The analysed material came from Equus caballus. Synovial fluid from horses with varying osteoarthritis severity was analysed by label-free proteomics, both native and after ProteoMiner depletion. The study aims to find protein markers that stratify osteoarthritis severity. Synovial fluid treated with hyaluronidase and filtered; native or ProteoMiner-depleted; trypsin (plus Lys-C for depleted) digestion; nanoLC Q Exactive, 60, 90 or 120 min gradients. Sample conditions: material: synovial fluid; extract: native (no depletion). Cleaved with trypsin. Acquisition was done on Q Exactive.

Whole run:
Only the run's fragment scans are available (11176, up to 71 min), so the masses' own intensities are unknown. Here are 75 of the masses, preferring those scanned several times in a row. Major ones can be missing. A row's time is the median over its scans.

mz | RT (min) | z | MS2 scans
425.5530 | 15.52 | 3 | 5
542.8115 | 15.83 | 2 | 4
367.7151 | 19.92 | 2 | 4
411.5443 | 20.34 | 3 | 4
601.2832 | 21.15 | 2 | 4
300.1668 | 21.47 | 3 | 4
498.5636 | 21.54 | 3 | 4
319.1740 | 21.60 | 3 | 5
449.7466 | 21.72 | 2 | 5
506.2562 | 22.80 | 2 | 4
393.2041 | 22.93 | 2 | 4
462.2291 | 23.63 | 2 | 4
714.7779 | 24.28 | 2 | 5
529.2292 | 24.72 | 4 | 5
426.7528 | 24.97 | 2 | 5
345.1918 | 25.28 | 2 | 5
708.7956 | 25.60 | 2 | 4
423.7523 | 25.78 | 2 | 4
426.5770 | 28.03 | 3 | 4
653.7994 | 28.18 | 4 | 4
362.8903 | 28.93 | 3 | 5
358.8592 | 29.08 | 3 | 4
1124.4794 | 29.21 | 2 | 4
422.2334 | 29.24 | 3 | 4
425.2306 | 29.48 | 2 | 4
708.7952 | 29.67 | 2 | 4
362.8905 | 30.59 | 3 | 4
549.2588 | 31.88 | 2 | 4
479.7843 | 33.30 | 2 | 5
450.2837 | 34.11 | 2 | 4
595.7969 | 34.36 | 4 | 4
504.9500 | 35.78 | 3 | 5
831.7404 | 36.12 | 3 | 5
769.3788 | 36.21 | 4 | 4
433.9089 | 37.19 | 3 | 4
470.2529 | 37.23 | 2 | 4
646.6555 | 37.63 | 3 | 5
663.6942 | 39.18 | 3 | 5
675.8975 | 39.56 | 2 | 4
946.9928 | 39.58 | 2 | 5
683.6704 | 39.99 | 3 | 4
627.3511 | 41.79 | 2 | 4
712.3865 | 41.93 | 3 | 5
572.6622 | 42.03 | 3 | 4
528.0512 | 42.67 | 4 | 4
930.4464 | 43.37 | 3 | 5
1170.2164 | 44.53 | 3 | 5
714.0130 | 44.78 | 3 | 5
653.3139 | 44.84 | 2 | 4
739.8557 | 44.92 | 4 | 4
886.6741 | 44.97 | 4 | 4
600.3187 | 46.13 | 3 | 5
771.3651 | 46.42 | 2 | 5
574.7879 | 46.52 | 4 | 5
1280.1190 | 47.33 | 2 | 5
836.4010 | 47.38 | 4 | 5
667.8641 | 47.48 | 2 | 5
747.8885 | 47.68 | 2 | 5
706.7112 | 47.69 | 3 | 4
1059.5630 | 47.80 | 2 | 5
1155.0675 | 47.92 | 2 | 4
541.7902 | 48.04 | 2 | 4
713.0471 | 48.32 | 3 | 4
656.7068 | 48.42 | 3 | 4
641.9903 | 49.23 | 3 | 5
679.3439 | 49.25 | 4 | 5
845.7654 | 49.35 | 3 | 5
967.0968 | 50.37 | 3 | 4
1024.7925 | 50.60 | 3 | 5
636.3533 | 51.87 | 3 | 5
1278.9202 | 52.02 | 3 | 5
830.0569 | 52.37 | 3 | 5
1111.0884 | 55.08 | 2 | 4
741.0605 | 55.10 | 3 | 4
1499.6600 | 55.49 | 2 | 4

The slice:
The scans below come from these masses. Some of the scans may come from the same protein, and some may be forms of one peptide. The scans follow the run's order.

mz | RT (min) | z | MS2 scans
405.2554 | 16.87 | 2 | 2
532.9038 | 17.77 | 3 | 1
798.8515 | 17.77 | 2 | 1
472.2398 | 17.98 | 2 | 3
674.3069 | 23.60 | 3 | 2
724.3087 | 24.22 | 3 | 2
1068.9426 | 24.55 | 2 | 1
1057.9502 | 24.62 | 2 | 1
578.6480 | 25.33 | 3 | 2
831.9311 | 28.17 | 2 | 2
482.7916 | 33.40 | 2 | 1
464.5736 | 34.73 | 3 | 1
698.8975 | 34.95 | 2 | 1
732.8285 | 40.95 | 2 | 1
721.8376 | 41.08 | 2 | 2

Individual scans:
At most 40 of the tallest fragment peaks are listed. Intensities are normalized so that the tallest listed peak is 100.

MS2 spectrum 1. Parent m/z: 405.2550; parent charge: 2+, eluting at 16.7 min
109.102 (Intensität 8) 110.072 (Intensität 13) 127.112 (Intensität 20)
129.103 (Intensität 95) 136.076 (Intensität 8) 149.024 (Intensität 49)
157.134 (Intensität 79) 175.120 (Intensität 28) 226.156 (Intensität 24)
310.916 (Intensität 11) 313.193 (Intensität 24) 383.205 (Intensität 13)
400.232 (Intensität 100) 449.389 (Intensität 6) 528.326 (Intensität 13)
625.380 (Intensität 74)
Assignments: {"175.12": "y1+", "400.23": "y3+", "528.33": "y4+", "625.38": "y5+", "313.19": "y5++", "383.21": "y3-NH3+", "157.13": "a2+", "226.16": "internal PK"}
Ranked matches:
#1 ALPKPQR | firm
Source protein: Hemopexin (HPX, F6X1I8)

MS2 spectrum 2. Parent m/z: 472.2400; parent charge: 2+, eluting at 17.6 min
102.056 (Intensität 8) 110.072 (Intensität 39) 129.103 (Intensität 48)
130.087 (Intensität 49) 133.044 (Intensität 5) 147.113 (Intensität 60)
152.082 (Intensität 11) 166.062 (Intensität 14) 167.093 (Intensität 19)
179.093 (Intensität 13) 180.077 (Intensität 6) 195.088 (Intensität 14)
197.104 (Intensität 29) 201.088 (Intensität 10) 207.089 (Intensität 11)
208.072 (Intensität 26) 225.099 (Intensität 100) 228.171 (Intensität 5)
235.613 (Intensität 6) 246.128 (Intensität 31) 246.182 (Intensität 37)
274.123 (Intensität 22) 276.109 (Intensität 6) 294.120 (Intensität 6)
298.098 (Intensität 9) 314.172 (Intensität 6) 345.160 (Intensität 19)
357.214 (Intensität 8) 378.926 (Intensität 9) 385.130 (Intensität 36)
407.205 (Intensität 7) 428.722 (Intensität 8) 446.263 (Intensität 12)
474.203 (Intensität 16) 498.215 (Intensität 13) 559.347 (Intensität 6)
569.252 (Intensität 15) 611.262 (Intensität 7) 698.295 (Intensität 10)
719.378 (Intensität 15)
Assignments: {"147.11": "y1+", "246.18": "y2+", "446.26": "y4+", "559.35": "y5+", "719.38": "y6+", "428.72": "y7++", "225.10": "b2+", "385.13": "b3+", "498.22": "b4+", "569.25": "b5+", "698.30": "b6+", "129.10": "y1-H2O+", "130.09": "y1-NH3+", "228.17": "y2-H2O+", "357.21": "y3-H2O+", "207.09": "b2-H2O+", "197.10": "a2+", "201.09": "internal AE", "246.13": "internal C[Carbamidomethyl]I-CO", "274.12": "internal C[Carbamidomethyl]I", "298.10": "internal HC[Carbamidomethyl]", "314.17": "internal IAE", "345.16": "internal C[Carbamidomethyl]IA", "474.20": "internal C[Carbamidomethyl]IAE", "102.06": "imm(E)", "110.07": "imm(H)", "133.04": "imm(C(cam))"}
Ranked matches:
#1 SHC[Carbamidomethyl]IAEVK | firm
Source protein: Albumin (ALB, P35747)

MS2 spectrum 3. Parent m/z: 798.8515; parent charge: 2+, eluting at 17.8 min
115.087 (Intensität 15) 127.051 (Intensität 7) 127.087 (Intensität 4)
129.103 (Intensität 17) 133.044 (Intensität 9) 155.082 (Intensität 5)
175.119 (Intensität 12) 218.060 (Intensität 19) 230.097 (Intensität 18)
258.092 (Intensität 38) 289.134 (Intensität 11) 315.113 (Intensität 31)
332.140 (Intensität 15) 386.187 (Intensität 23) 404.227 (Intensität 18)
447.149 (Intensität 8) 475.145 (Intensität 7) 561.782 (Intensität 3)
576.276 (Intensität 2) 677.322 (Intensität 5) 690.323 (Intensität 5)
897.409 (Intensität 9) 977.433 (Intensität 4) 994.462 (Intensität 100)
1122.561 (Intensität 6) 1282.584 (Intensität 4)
Assignments: {"175.12": "y1+", "404.23": "y3+", "576.28": "y5+", "677.32": "y6+", "897.41": "y8+", "994.46": "y9+", "1122.56": "y10+", "561.78": "y10++", "1282.58": "y11+", "690.32": "y12++", "218.06": "b2+", "315.11": "b3+", "475.15": "b4+", "977.43": "y9-NH3+", "133.04": "a1+", "447.15": "a4+", "127.09": "internal GP-CO", "155.08": "internal GP", "230.10": "internal PC[Carbamidomethyl]-CO", "258.09": "internal PC[Carbamidomethyl]", "289.13": "internal C[Carbamidomethyl]K", "386.19": "internal PC[Carbamidomethyl]K"}
Ranked matches:
#1 C[Carbamidomethyl]GPC[Carbamidomethyl]KPGYTGDQTR | firm
Source protein: Thrombospondin-4 (THBS4, F7E0P3)

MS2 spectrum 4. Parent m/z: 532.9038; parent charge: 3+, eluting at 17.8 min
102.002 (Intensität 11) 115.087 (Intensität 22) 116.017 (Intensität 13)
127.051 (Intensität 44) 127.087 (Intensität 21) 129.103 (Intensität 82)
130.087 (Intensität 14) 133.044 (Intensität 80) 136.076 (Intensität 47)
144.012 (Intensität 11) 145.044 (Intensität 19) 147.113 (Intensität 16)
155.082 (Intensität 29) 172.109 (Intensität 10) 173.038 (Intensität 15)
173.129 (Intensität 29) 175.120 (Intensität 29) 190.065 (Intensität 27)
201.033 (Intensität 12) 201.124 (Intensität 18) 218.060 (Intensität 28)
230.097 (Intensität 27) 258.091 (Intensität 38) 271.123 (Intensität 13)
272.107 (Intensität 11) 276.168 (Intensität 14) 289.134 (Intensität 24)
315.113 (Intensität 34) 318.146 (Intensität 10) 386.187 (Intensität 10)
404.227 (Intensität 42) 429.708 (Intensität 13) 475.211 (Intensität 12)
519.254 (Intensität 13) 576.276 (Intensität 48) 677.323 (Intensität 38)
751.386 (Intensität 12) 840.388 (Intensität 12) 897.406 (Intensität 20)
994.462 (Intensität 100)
The same neutral mass as scan 3, in a different charge state and at about the same time. Shared peaks include that scan's b2+, b3+, y1+, y3+, y5+, y6+, y8+ and y9+.
Assignments: {"175.12": "y1+", "276.17": "y2+", "404.23": "y3+", "519.25": "y4+", "576.28": "y5+", "677.32": "y6+", "840.39": "y7+", "897.41": "y8+", "994.46": "y9+", "218.06": "b2+", "315.11": "b3+", "133.04": "a1+", "190.07": "a2+", "127.09": "internal GP-CO", "155.08": "internal GP", "230.10": "internal PC[Carbamidomethyl]-CO", "258.09": "internal PC[Carbamidomethyl]", "289.13": "internal C[Carbamidomethyl]K", "318.15": "internal PGY", "386.19": "internal PC[Carbamidomethyl]K", "136.08": "imm(Y)"}
Ranked matches:
#1 C[Carbamidomethyl]GPC[Carbamidomethyl]KPGYTGDQTR | firm
Source protein: Thrombospondin-4 (THBS4, F7E0P3)

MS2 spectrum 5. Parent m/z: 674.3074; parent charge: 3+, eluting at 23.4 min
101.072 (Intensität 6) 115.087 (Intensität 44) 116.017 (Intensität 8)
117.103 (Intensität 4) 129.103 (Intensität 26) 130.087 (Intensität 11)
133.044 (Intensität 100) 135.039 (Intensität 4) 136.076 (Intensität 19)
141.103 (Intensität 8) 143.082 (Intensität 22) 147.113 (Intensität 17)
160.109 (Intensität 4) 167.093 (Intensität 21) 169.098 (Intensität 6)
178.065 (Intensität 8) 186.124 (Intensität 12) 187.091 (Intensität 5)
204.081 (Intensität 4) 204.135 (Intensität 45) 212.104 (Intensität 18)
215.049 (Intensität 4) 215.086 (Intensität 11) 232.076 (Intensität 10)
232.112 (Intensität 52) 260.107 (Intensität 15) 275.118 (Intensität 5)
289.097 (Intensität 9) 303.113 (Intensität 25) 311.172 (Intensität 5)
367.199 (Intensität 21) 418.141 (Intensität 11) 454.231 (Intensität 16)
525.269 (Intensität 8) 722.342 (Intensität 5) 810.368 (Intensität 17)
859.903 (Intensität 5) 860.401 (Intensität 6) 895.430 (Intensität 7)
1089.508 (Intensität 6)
Assignments: {"147.11": "y1+", "204.14": "y2+", "367.20": "y3+", "454.23": "y4+", "525.27": "y5+", "895.43": "y8+", "1089.51": "y9+", "810.37": "y13++", "859.90": "y14++", "143.08": "b2+", "303.11": "b3+", "129.10": "y1-H2O+", "130.09": "y1-NH3+", "186.12": "y2-H2O+", "115.09": "a2+", "275.12": "a3+", "204.08": "internal AC[Carbamidomethyl]-CO", "232.08": "internal AC[Carbamidomethyl]", "232.11": "internal C[Carbamidomethyl]V-CO", "260.11": "internal C[Carbamidomethyl]V", "289.10": "internal C[Carbamidomethyl]Q", "418.14": "internal C[Carbamidomethyl]QE", "101.07": "imm(Q)", "133.04": "imm(C(cam))", "136.08": "imm(Y)", "860.40": "y14++ isotope"}
Ranked matches:
#1 AAC[Carbamidomethyl]VC[Carbamidomethyl]QELH[Carbamidomethyl]NQQASYGK | good
Source protein: Serotransferrin (TF, P27425)

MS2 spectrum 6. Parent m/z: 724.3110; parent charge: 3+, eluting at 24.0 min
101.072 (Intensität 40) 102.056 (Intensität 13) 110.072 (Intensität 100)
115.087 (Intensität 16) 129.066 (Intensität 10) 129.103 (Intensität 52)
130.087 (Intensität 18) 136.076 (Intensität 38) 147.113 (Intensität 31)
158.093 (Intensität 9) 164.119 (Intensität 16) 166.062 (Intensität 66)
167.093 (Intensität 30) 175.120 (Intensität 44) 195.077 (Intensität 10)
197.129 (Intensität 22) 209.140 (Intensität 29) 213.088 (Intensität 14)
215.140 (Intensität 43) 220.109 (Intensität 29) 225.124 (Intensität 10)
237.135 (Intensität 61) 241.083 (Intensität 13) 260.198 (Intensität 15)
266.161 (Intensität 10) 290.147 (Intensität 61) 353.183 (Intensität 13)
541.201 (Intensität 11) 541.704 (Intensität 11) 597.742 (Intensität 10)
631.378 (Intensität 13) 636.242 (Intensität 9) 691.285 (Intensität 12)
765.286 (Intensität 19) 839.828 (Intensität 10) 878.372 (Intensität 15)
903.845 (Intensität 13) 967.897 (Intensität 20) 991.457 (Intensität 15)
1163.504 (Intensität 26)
Assignments: {"175.12": "y1+", "290.15": "y2+", "636.24": "y5+", "765.29": "y6+", "878.37": "y7+", "991.46": "y8+", "1163.50": "y10+", "903.85": "y14++", "967.90": "y15++", "691.29": "y16+++", "237.14": "b2+", "158.09": "y1-NH3+", "209.14": "a2+", "266.16": "internal HK", "102.06": "imm(E)", "110.07": "imm(H)"}
Ranked matches:
#1 VHKEC[Carbamidomethyl]C[Carbamidomethyl]H[Carbamidomethyl]GDLLEC[Carbamidomethyl]ADDR | tentative
#2 VHKE[Carbamidomethyl]C[Carbamidomethyl]C[Carbamidomethyl]HGDLLEC[Carbamidomethyl]ADDR | speculative
The peaks do not settle the modification site.
Source protein: Albumin (ALB, P35747), if the peptide is right

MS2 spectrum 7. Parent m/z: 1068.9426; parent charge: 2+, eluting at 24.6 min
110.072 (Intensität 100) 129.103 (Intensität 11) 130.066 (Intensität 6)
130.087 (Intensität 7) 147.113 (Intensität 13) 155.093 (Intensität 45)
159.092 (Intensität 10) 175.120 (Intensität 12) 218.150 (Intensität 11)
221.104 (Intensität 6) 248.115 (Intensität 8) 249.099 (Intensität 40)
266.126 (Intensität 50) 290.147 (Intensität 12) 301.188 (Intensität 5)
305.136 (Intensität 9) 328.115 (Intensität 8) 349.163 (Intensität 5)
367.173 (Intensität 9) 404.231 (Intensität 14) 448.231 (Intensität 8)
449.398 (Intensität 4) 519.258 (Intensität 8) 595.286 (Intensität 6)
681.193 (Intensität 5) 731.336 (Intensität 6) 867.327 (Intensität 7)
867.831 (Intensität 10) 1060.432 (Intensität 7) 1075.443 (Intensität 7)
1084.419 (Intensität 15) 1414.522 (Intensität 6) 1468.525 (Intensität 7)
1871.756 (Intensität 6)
Assignments: {"147.11": "y1+", "218.15": "y2+", "404.23": "y3+", "519.26": "y4+", "731.34": "y6+", "1414.52": "y12+", "1871.76": "y16+", "266.13": "b2+", "367.17": "b3+", "595.29": "b5+", "1075.44": "b9+", "867.33": "b15++", "129.10": "y1-H2O+", "130.09": "y1-NH3+", "248.12": "b2-H2O+", "249.10": "b2-NH3+", "349.16": "b3-H2O+", "448.23": "b4-H2O+", "1060.43": "prec-NH3++", "328.12": "internal PDD", "110.07": "imm(H)", "159.09": "imm(W)", "867.83": "b15++ isotope"}
Ranked matches:
#1 HQTVEQNTDGC[Carbamidomethyl]NPDDWAK plus a sodium ion in place of a proton (+21.982 Da), site not determined | good
Source protein: a variant or close relative of Serotransferrin (TF, P27425)

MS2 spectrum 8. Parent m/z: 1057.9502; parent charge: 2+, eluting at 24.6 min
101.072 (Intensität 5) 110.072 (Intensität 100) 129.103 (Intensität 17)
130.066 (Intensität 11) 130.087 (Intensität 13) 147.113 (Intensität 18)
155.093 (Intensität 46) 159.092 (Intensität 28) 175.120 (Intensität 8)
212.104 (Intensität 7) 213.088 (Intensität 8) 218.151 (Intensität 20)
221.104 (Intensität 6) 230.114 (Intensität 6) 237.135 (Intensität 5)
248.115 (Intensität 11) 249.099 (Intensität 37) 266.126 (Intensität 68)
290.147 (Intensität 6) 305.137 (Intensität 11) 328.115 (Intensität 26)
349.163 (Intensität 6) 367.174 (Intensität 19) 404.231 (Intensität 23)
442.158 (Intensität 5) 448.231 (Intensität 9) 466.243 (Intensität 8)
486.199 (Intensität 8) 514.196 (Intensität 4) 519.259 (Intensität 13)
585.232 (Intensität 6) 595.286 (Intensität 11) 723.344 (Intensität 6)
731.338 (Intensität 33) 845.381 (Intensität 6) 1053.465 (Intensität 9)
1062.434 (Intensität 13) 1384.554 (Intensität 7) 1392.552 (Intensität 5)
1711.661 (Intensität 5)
Compared with scan 7, the neutral mass is about 21.98 Da lighter. Recurring here: that scan's b2+, b3+, b5+, y1+, y2+, y3+, y4+ and y6+. Moved by the same mass: scan 7's b9+ to 1053.47, y12+ to 1392.55.
Assignments: {"147.11": "y1+", "218.15": "y2+", "404.23": "y3+", "519.26": "y4+", "731.34": "y6+", "845.38": "y7+", "1062.43": "y9+", "1392.55": "y12+", "266.13": "b2+", "367.17": "b3+", "466.24": "b4+", "595.29": "b5+", "723.34": "b6+", "1053.47": "b9+", "1384.55": "b12+", "1711.66": "b15+", "129.10": "y1-H2O+", "130.09": "y1-NH3+", "248.12": "b2-H2O+", "249.10": "b2-NH3+", "349.16": "b3-H2O+", "448.23": "b4-H2O+", "212.10": "internal NP", "213.09": "internal PD", "230.11": "internal QT", "328.12": "internal PDD", "442.16": "internal NPDD", "514.20": "internal PDDW", "585.23": "internal PDDWA", "101.07": "imm(Q)", "110.07": "imm(H)", "159.09": "imm(W)"}
Ranked matches:
#1 HQTVEQNTDGC[Carbamidomethyl]NPDDWAK | firm
Source protein: a variant or close relative of Serotransferrin (TF, P27425)

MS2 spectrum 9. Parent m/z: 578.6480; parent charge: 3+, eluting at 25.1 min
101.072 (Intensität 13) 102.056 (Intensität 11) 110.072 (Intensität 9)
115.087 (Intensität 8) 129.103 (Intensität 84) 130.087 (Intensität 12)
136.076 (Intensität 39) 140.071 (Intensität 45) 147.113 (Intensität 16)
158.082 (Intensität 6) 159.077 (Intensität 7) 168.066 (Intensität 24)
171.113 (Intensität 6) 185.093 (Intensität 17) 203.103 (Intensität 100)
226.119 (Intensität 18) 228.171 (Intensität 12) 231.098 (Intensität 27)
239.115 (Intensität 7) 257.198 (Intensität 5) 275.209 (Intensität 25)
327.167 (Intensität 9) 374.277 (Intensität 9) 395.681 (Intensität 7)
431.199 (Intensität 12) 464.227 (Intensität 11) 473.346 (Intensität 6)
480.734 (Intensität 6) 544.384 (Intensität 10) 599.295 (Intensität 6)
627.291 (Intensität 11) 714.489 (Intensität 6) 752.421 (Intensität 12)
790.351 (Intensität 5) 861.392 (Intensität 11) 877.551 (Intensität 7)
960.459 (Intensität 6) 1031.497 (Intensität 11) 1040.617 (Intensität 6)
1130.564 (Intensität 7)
Assignments: {"147.11": "y1+", "275.21": "y2+", "374.28": "y3+", "473.35": "y4+", "544.38": "y5+", "714.49": "y7+", "877.55": "y8+", "1040.62": "y9+", "752.42": "y13++", "231.10": "b2+", "129.10": "y1-H2O+", "130.09": "y1-NH3+", "257.20": "y2-H2O+", "203.10": "a2+", "171.11": "internal AV", "226.12": "internal PQ", "228.17": "internal VK", "239.12": "internal TH", "327.17": "internal PQT", "464.23": "internal PQTH", "627.29": "internal PQTHY", "790.35": "internal PQTHYY", "101.07": "imm(Q)", "102.06": "imm(E)", "110.07": "imm(H)", "136.08": "imm(Y)"}
Ranked matches:
#1 TEPQTHYYAVAVVKK | firm
Source protein: Serotransferrin (TF, P27425)

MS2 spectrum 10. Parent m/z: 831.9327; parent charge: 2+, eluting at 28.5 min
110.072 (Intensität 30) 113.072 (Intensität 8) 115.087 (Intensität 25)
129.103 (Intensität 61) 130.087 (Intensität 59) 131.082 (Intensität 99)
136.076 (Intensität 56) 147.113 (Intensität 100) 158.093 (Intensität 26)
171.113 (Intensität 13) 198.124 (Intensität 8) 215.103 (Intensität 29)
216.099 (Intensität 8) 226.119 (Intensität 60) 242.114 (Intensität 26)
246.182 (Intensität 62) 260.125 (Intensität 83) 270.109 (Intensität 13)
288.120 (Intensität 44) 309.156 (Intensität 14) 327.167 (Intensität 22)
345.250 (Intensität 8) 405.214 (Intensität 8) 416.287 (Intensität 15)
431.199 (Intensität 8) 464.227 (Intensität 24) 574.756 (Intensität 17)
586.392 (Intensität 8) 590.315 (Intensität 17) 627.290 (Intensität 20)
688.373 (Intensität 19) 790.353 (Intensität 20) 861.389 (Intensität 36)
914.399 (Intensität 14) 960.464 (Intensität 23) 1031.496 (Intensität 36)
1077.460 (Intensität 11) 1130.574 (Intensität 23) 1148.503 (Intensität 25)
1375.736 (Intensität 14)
Assignments: {"147.11": "y1+", "246.18": "y2+", "345.25": "y3+", "416.29": "y4+", "586.39": "y6+", "1375.74": "y12+", "688.37": "y12++", "288.12": "b2+", "914.40": "b7+", "1077.46": "b8+", "1148.50": "b9+", "574.76": "b9++", "129.10": "y1-H2O+", "130.09": "y1-NH3+", "270.11": "b2-H2O+", "131.08": "a1+", "260.13": "a2+", "171.11": "internal AV", "198.12": "internal PQ-CO", "226.12": "internal PQ", "309.16": "internal PQT-H2O", "327.17": "internal PQT", "405.21": "internal YAVA", "464.23": "internal PQTH", "627.29": "internal PQTHY", "790.35": "internal PQTHYY", "110.07": "imm(H)", "136.08": "imm(Y)"}
Ranked matches:
#1 [Carbamidomethyl]-TEPQTHYYAVAVVK | fair
#2 TE[Carbamidomethyl]PQTHYYAVAVVK | speculative
The peaks do not settle the modification site.
Source protein: Serotransferrin (TF, P27425), if the peptide is right

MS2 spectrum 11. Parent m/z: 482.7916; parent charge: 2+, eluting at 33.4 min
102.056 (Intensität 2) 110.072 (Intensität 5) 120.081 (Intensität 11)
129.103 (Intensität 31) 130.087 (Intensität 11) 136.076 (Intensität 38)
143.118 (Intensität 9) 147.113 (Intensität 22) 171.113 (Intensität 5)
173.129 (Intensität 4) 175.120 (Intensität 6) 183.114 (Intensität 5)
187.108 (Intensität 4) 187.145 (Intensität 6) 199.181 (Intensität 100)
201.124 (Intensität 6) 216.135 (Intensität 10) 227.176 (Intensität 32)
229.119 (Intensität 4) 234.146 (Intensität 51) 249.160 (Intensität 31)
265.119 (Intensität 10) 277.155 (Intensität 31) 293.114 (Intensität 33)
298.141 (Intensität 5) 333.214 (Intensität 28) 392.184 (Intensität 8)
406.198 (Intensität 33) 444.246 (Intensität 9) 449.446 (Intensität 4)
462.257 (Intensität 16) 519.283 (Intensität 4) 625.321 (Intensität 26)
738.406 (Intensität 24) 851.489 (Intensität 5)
Assignments: {"147.11": "y1+", "234.15": "y2+", "333.21": "y3+", "462.26": "y4+", "625.32": "y5+", "738.41": "y6+", "851.49": "y7+", "227.18": "b2+", "129.10": "y1-H2O+", "130.09": "y1-NH3+", "216.14": "y2-H2O+", "444.25": "y4-H2O+", "199.18": "a2+", "187.11": "internal VS", "201.12": "internal EV-CO", "229.12": "internal EV", "249.16": "internal IY-CO", "265.12": "internal YE-CO", "277.16": "internal IY", "293.11": "internal YE", "392.18": "internal YEV", "406.20": "internal IYE", "519.28": "internal LIYE", "102.06": "imm(E)", "136.08": "imm(Y)"}
Ranked matches:
#1 LLIYEVSK | firm
Source protein: Ig-like domain-containing protein (A0A3Q2GTT0)

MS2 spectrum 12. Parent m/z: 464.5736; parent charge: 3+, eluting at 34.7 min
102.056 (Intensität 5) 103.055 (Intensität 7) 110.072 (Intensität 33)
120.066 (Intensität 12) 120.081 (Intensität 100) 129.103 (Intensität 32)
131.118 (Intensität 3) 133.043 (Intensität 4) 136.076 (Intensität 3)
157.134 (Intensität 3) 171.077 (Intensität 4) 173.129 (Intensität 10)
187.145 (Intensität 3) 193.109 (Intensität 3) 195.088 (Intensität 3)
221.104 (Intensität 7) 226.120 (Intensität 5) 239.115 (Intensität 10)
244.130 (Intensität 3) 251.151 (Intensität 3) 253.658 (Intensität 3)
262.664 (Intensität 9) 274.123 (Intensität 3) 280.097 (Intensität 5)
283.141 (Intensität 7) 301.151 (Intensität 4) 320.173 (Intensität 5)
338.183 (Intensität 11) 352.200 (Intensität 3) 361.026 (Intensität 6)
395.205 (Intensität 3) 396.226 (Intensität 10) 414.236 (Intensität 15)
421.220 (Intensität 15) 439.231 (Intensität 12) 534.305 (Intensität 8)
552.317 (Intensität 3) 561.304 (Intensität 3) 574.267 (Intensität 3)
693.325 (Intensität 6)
Assignments: {"120.07": "y1+", "280.10": "y2+", "693.33": "y6+", "338.18": "b3+", "439.23": "b4+", "552.32": "b5+", "102.06": "y1-H2O+", "320.17": "b3-H2O+", "421.22": "b4-H2O+", "534.31": "b5-H2O+", "173.13": "a2+", "221.10": "internal HT-H2O", "239.12": "internal HT", "244.13": "internal DK", "251.15": "internal LH", "274.12": "internal LC[Carbamidomethyl]", "301.15": "internal GDK", "352.20": "internal LHT", "414.24": "internal GDKL", "110.07": "imm(H)", "120.08": "imm(F)", "133.04": "imm(C(cam))"}
Ranked matches:
#1 SLHTLFGDKLC[Carbamidomethyl]T | firm
Source protein: Albumin (ALB, P35747)

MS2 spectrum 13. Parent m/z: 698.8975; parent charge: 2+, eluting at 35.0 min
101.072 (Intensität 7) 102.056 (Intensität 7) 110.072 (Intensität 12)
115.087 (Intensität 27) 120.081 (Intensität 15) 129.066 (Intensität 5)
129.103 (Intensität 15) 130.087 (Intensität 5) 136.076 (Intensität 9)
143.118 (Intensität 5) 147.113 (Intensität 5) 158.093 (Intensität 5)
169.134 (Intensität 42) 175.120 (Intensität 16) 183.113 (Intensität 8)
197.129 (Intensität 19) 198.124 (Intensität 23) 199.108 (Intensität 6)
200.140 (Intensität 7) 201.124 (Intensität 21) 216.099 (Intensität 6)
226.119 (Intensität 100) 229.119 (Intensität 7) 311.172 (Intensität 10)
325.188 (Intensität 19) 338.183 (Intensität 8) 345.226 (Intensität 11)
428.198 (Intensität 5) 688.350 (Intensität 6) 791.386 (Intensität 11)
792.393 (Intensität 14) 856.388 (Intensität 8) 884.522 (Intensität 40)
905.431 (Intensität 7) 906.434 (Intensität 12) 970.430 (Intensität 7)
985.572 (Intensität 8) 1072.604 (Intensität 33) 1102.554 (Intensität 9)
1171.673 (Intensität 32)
Assignments: {"175.12": "y1+", "345.23": "y3+", "884.52": "y8+", "985.57": "y9+", "1072.60": "y10+", "1171.67": "y11+", "226.12": "b2+", "325.19": "b3+", "158.09": "y1-NH3+", "198.12": "a2+", "199.11": "internal TP", "201.12": "internal VE-CO", "229.12": "internal VE", "101.07": "imm(Q)", "102.06": "imm(E)"}
Ranked matches:
#1 PQVSTPTLVEIGR | firm
Source protein: Albumin (ALB, P35747)

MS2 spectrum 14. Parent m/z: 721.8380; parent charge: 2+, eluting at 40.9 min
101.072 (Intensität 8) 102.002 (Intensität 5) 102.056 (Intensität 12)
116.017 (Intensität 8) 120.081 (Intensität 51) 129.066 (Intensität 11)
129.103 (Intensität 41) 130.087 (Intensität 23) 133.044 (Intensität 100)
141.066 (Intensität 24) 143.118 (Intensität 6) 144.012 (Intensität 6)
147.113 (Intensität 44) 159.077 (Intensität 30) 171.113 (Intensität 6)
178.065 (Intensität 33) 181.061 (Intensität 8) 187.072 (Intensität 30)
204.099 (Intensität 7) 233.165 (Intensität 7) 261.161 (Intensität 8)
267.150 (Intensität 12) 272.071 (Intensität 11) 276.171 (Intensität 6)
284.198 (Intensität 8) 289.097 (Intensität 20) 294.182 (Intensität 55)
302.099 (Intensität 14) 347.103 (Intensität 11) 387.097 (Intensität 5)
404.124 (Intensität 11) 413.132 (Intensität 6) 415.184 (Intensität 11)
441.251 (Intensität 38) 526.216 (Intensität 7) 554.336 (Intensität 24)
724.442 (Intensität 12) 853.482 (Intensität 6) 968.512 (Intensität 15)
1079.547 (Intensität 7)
Assignments: {"147.11": "y1+", "294.18": "y2+", "441.25": "y3+", "554.34": "y4+", "724.44": "y6+", "853.48": "y7+", "968.51": "y8+", "187.07": "b2+", "347.10": "b3+", "129.10": "y1-H2O+", "130.09": "y1-NH3+", "276.17": "y2-H2O+", "1079.55": "y9-NH3+", "159.08": "a2+", "143.12": "internal GI-CO", "171.11": "internal GI", "233.17": "internal LF-CO", "261.16": "internal LF", "284.20": "internal GIL", "289.10": "internal C[Carbamidomethyl]Q", "302.10": "internal DEG", "404.12": "internal C[Carbamidomethyl]QD", "415.18": "internal DEGI", "101.07": "imm(Q)", "102.06": "imm(E)", "120.08": "imm(F)", "133.04": "imm(C(cam))"}
Ranked matches:
#1 GEC[Carbamidomethyl]QDEGILFFK | firm
Source protein: Hemopexin (HPX, F6X1I8)

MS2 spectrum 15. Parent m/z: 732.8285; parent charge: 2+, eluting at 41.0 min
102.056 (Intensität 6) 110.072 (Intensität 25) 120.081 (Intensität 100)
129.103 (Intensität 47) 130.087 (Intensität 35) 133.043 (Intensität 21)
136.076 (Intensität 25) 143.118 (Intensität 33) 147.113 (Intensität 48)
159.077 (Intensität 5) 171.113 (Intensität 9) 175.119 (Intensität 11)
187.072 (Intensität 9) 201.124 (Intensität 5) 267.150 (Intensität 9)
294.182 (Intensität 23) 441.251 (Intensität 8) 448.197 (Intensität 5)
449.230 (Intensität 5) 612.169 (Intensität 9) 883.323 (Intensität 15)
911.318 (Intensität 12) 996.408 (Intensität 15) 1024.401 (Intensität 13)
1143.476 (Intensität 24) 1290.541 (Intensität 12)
Compared with scan 14, the neutral mass is about 21.98 Da heavier. The peaks in common include scan 14's b2+, y1+, y2+ and y3+.
Assignments: {"147.11": "y1+", "294.18": "y2+", "441.25": "y3+", "187.07": "b2+", "612.17": "b5+", "911.32": "b8+", "1024.40": "b9+", "129.10": "y1-H2O+", "130.09": "y1-NH3+", "159.08": "a2+", "883.32": "a8+", "996.41": "a9+", "143.12": "internal GI-CO", "171.11": "internal GI", "102.06": "imm(E)", "120.08": "imm(F)", "133.04": "imm(C(cam))"}
Ranked matches:
#1 GEC[Carbamidomethyl]QDEGILFFK with a sodium ion in place of a proton (+21.982 Da) (unlocalised) | good
Source protein: Hemopexin (HPX, F6X1I8)

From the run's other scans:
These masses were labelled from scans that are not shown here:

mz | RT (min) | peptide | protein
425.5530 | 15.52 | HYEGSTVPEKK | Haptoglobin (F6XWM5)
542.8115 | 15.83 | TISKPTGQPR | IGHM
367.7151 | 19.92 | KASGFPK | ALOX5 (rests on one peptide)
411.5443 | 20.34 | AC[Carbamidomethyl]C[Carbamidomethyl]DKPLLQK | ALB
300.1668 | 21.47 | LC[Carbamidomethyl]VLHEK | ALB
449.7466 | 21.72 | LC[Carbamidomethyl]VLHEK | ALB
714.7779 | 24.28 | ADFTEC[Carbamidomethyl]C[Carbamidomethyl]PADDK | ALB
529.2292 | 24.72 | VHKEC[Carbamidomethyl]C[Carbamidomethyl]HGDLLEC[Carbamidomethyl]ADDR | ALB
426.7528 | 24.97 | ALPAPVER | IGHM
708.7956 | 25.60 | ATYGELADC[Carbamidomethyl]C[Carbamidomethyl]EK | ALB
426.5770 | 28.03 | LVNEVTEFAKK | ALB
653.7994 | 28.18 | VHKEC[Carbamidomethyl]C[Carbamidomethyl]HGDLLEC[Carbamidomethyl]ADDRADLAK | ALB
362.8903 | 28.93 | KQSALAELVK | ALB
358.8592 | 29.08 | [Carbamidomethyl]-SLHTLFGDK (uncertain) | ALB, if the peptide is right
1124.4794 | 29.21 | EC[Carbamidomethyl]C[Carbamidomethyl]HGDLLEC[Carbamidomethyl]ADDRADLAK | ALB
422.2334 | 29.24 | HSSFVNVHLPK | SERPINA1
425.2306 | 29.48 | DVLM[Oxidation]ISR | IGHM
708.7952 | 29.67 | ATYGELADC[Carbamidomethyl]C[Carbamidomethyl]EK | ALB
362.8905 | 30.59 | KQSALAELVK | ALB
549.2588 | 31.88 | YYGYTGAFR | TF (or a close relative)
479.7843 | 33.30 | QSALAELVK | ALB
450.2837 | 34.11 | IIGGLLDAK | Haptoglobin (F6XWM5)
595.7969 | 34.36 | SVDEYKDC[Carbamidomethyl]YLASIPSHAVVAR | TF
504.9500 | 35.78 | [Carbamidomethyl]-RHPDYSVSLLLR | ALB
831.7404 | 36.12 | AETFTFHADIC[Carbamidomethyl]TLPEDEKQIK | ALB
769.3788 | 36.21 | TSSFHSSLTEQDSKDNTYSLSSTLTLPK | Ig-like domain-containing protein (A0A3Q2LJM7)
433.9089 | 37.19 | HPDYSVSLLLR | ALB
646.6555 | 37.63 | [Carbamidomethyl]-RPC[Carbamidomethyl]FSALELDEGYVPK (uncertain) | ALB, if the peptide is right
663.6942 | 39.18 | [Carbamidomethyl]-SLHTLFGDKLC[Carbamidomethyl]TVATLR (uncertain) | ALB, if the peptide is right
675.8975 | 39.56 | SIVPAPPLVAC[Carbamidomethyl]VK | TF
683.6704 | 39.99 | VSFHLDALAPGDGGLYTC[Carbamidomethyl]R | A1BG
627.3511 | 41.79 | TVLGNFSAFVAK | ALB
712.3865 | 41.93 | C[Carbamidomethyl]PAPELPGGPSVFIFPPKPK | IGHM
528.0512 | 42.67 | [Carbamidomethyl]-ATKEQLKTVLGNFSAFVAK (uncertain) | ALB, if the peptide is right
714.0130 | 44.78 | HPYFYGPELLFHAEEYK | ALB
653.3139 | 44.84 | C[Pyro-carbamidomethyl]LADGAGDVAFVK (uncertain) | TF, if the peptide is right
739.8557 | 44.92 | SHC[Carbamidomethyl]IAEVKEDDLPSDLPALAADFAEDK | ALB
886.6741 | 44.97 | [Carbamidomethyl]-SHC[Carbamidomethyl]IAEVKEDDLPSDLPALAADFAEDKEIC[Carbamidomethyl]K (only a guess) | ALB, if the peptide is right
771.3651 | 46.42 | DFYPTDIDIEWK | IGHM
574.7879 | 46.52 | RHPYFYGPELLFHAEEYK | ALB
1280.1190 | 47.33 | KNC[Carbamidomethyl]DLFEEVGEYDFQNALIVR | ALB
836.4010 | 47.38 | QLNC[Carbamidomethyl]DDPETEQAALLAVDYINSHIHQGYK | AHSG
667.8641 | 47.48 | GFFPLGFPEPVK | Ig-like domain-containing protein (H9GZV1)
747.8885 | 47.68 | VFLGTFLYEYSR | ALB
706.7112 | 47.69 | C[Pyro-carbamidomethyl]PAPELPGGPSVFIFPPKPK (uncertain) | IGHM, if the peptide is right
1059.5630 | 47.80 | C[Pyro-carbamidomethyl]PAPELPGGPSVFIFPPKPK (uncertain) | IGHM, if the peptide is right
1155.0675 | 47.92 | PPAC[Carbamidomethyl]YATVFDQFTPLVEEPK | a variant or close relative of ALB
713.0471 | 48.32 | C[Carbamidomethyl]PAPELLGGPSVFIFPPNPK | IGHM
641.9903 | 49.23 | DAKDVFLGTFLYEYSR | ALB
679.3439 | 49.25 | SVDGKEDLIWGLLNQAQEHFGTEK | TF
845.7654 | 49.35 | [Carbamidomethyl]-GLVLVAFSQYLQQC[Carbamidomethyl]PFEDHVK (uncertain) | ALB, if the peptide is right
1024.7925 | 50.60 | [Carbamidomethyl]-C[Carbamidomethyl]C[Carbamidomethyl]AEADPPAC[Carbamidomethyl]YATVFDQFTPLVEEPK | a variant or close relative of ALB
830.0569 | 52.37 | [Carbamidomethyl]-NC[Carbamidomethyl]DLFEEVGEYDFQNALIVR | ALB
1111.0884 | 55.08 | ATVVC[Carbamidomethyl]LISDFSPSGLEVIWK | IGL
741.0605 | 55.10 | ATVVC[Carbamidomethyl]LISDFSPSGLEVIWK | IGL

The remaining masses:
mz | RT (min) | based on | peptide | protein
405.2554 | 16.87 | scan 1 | ALPKPQR | HPX
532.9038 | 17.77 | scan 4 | C[Carbamidomethyl]GPC[Carbamidomethyl]KPGYTGDQTR | THBS4
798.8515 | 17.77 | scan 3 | C[Carbamidomethyl]GPC[Carbamidomethyl]KPGYTGDQTR | THBS4
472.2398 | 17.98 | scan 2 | SHC[Carbamidomethyl]IAEVK | ALB
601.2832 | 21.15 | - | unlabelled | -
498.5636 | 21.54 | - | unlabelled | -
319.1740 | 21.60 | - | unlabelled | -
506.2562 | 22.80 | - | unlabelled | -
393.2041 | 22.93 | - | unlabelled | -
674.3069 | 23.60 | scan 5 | AAC[Carbamidomethyl]VC[Carbamidomethyl]QELH[Carbamidomethyl]NQQASYGK | TF
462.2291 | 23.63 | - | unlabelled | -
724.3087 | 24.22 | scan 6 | VHKEC[Carbamidomethyl]C[Carbamidomethyl]H[Carbamidomethyl]GDLLEC[Carbamidomethyl]ADDR (uncertain) | ALB, if the peptide is right
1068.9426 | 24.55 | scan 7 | HQTVEQNTDGC[Carbamidomethyl]NPDDWAK and a sodium ion in place of a proton (+21.982 Da), position not fixed by the fragments | a variant or close relative of TF
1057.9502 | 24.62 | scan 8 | HQTVEQNTDGC[Carbamidomethyl]NPDDWAK | a variant or close relative of TF
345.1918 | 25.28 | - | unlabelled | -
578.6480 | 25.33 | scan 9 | TEPQTHYYAVAVVKK | TF
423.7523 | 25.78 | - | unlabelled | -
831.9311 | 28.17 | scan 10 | [Carbamidomethyl]-TEPQTHYYAVAVVK (uncertain) | TF, if the peptide is right
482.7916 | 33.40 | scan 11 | LLIYEVSK | Ig-like domain-containing protein (A0A3Q2GTT0)
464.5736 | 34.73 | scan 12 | SLHTLFGDKLC[Carbamidomethyl]T | ALB
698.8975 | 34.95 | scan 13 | PQVSTPTLVEIGR | ALB
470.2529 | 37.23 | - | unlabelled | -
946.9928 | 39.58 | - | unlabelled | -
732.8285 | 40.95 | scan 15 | GEC[Carbamidomethyl]QDEGILFFK + a sodium ion in place of a proton (+21.982 Da) (site open) | HPX
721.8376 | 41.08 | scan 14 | GEC[Carbamidomethyl]QDEGILFFK | HPX
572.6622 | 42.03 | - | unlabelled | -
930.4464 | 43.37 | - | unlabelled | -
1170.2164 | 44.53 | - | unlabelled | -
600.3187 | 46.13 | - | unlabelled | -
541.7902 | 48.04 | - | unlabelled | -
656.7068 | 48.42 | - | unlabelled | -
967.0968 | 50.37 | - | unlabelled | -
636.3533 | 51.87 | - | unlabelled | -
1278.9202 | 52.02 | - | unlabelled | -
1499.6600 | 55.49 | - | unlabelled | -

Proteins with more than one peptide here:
- Scans 1, 14 and 15: 2 peptides of Hemopexin (HPX, F6X1I8). These scans cover residues 154-165 and 447-453 of its 462 residues.
- Scans 2, 12 and 13: 3 peptides of Albumin (ALB, P35747). These scans cover residues 89-100, 310-317 and 439-451 of its 607 residues. Scan 6 may belong here too.
- Scans 5, 7, 8 and 9: 3 peptides of Serotransferrin (TF, P27425) or of its close relatives. Scan 10 may belong here too.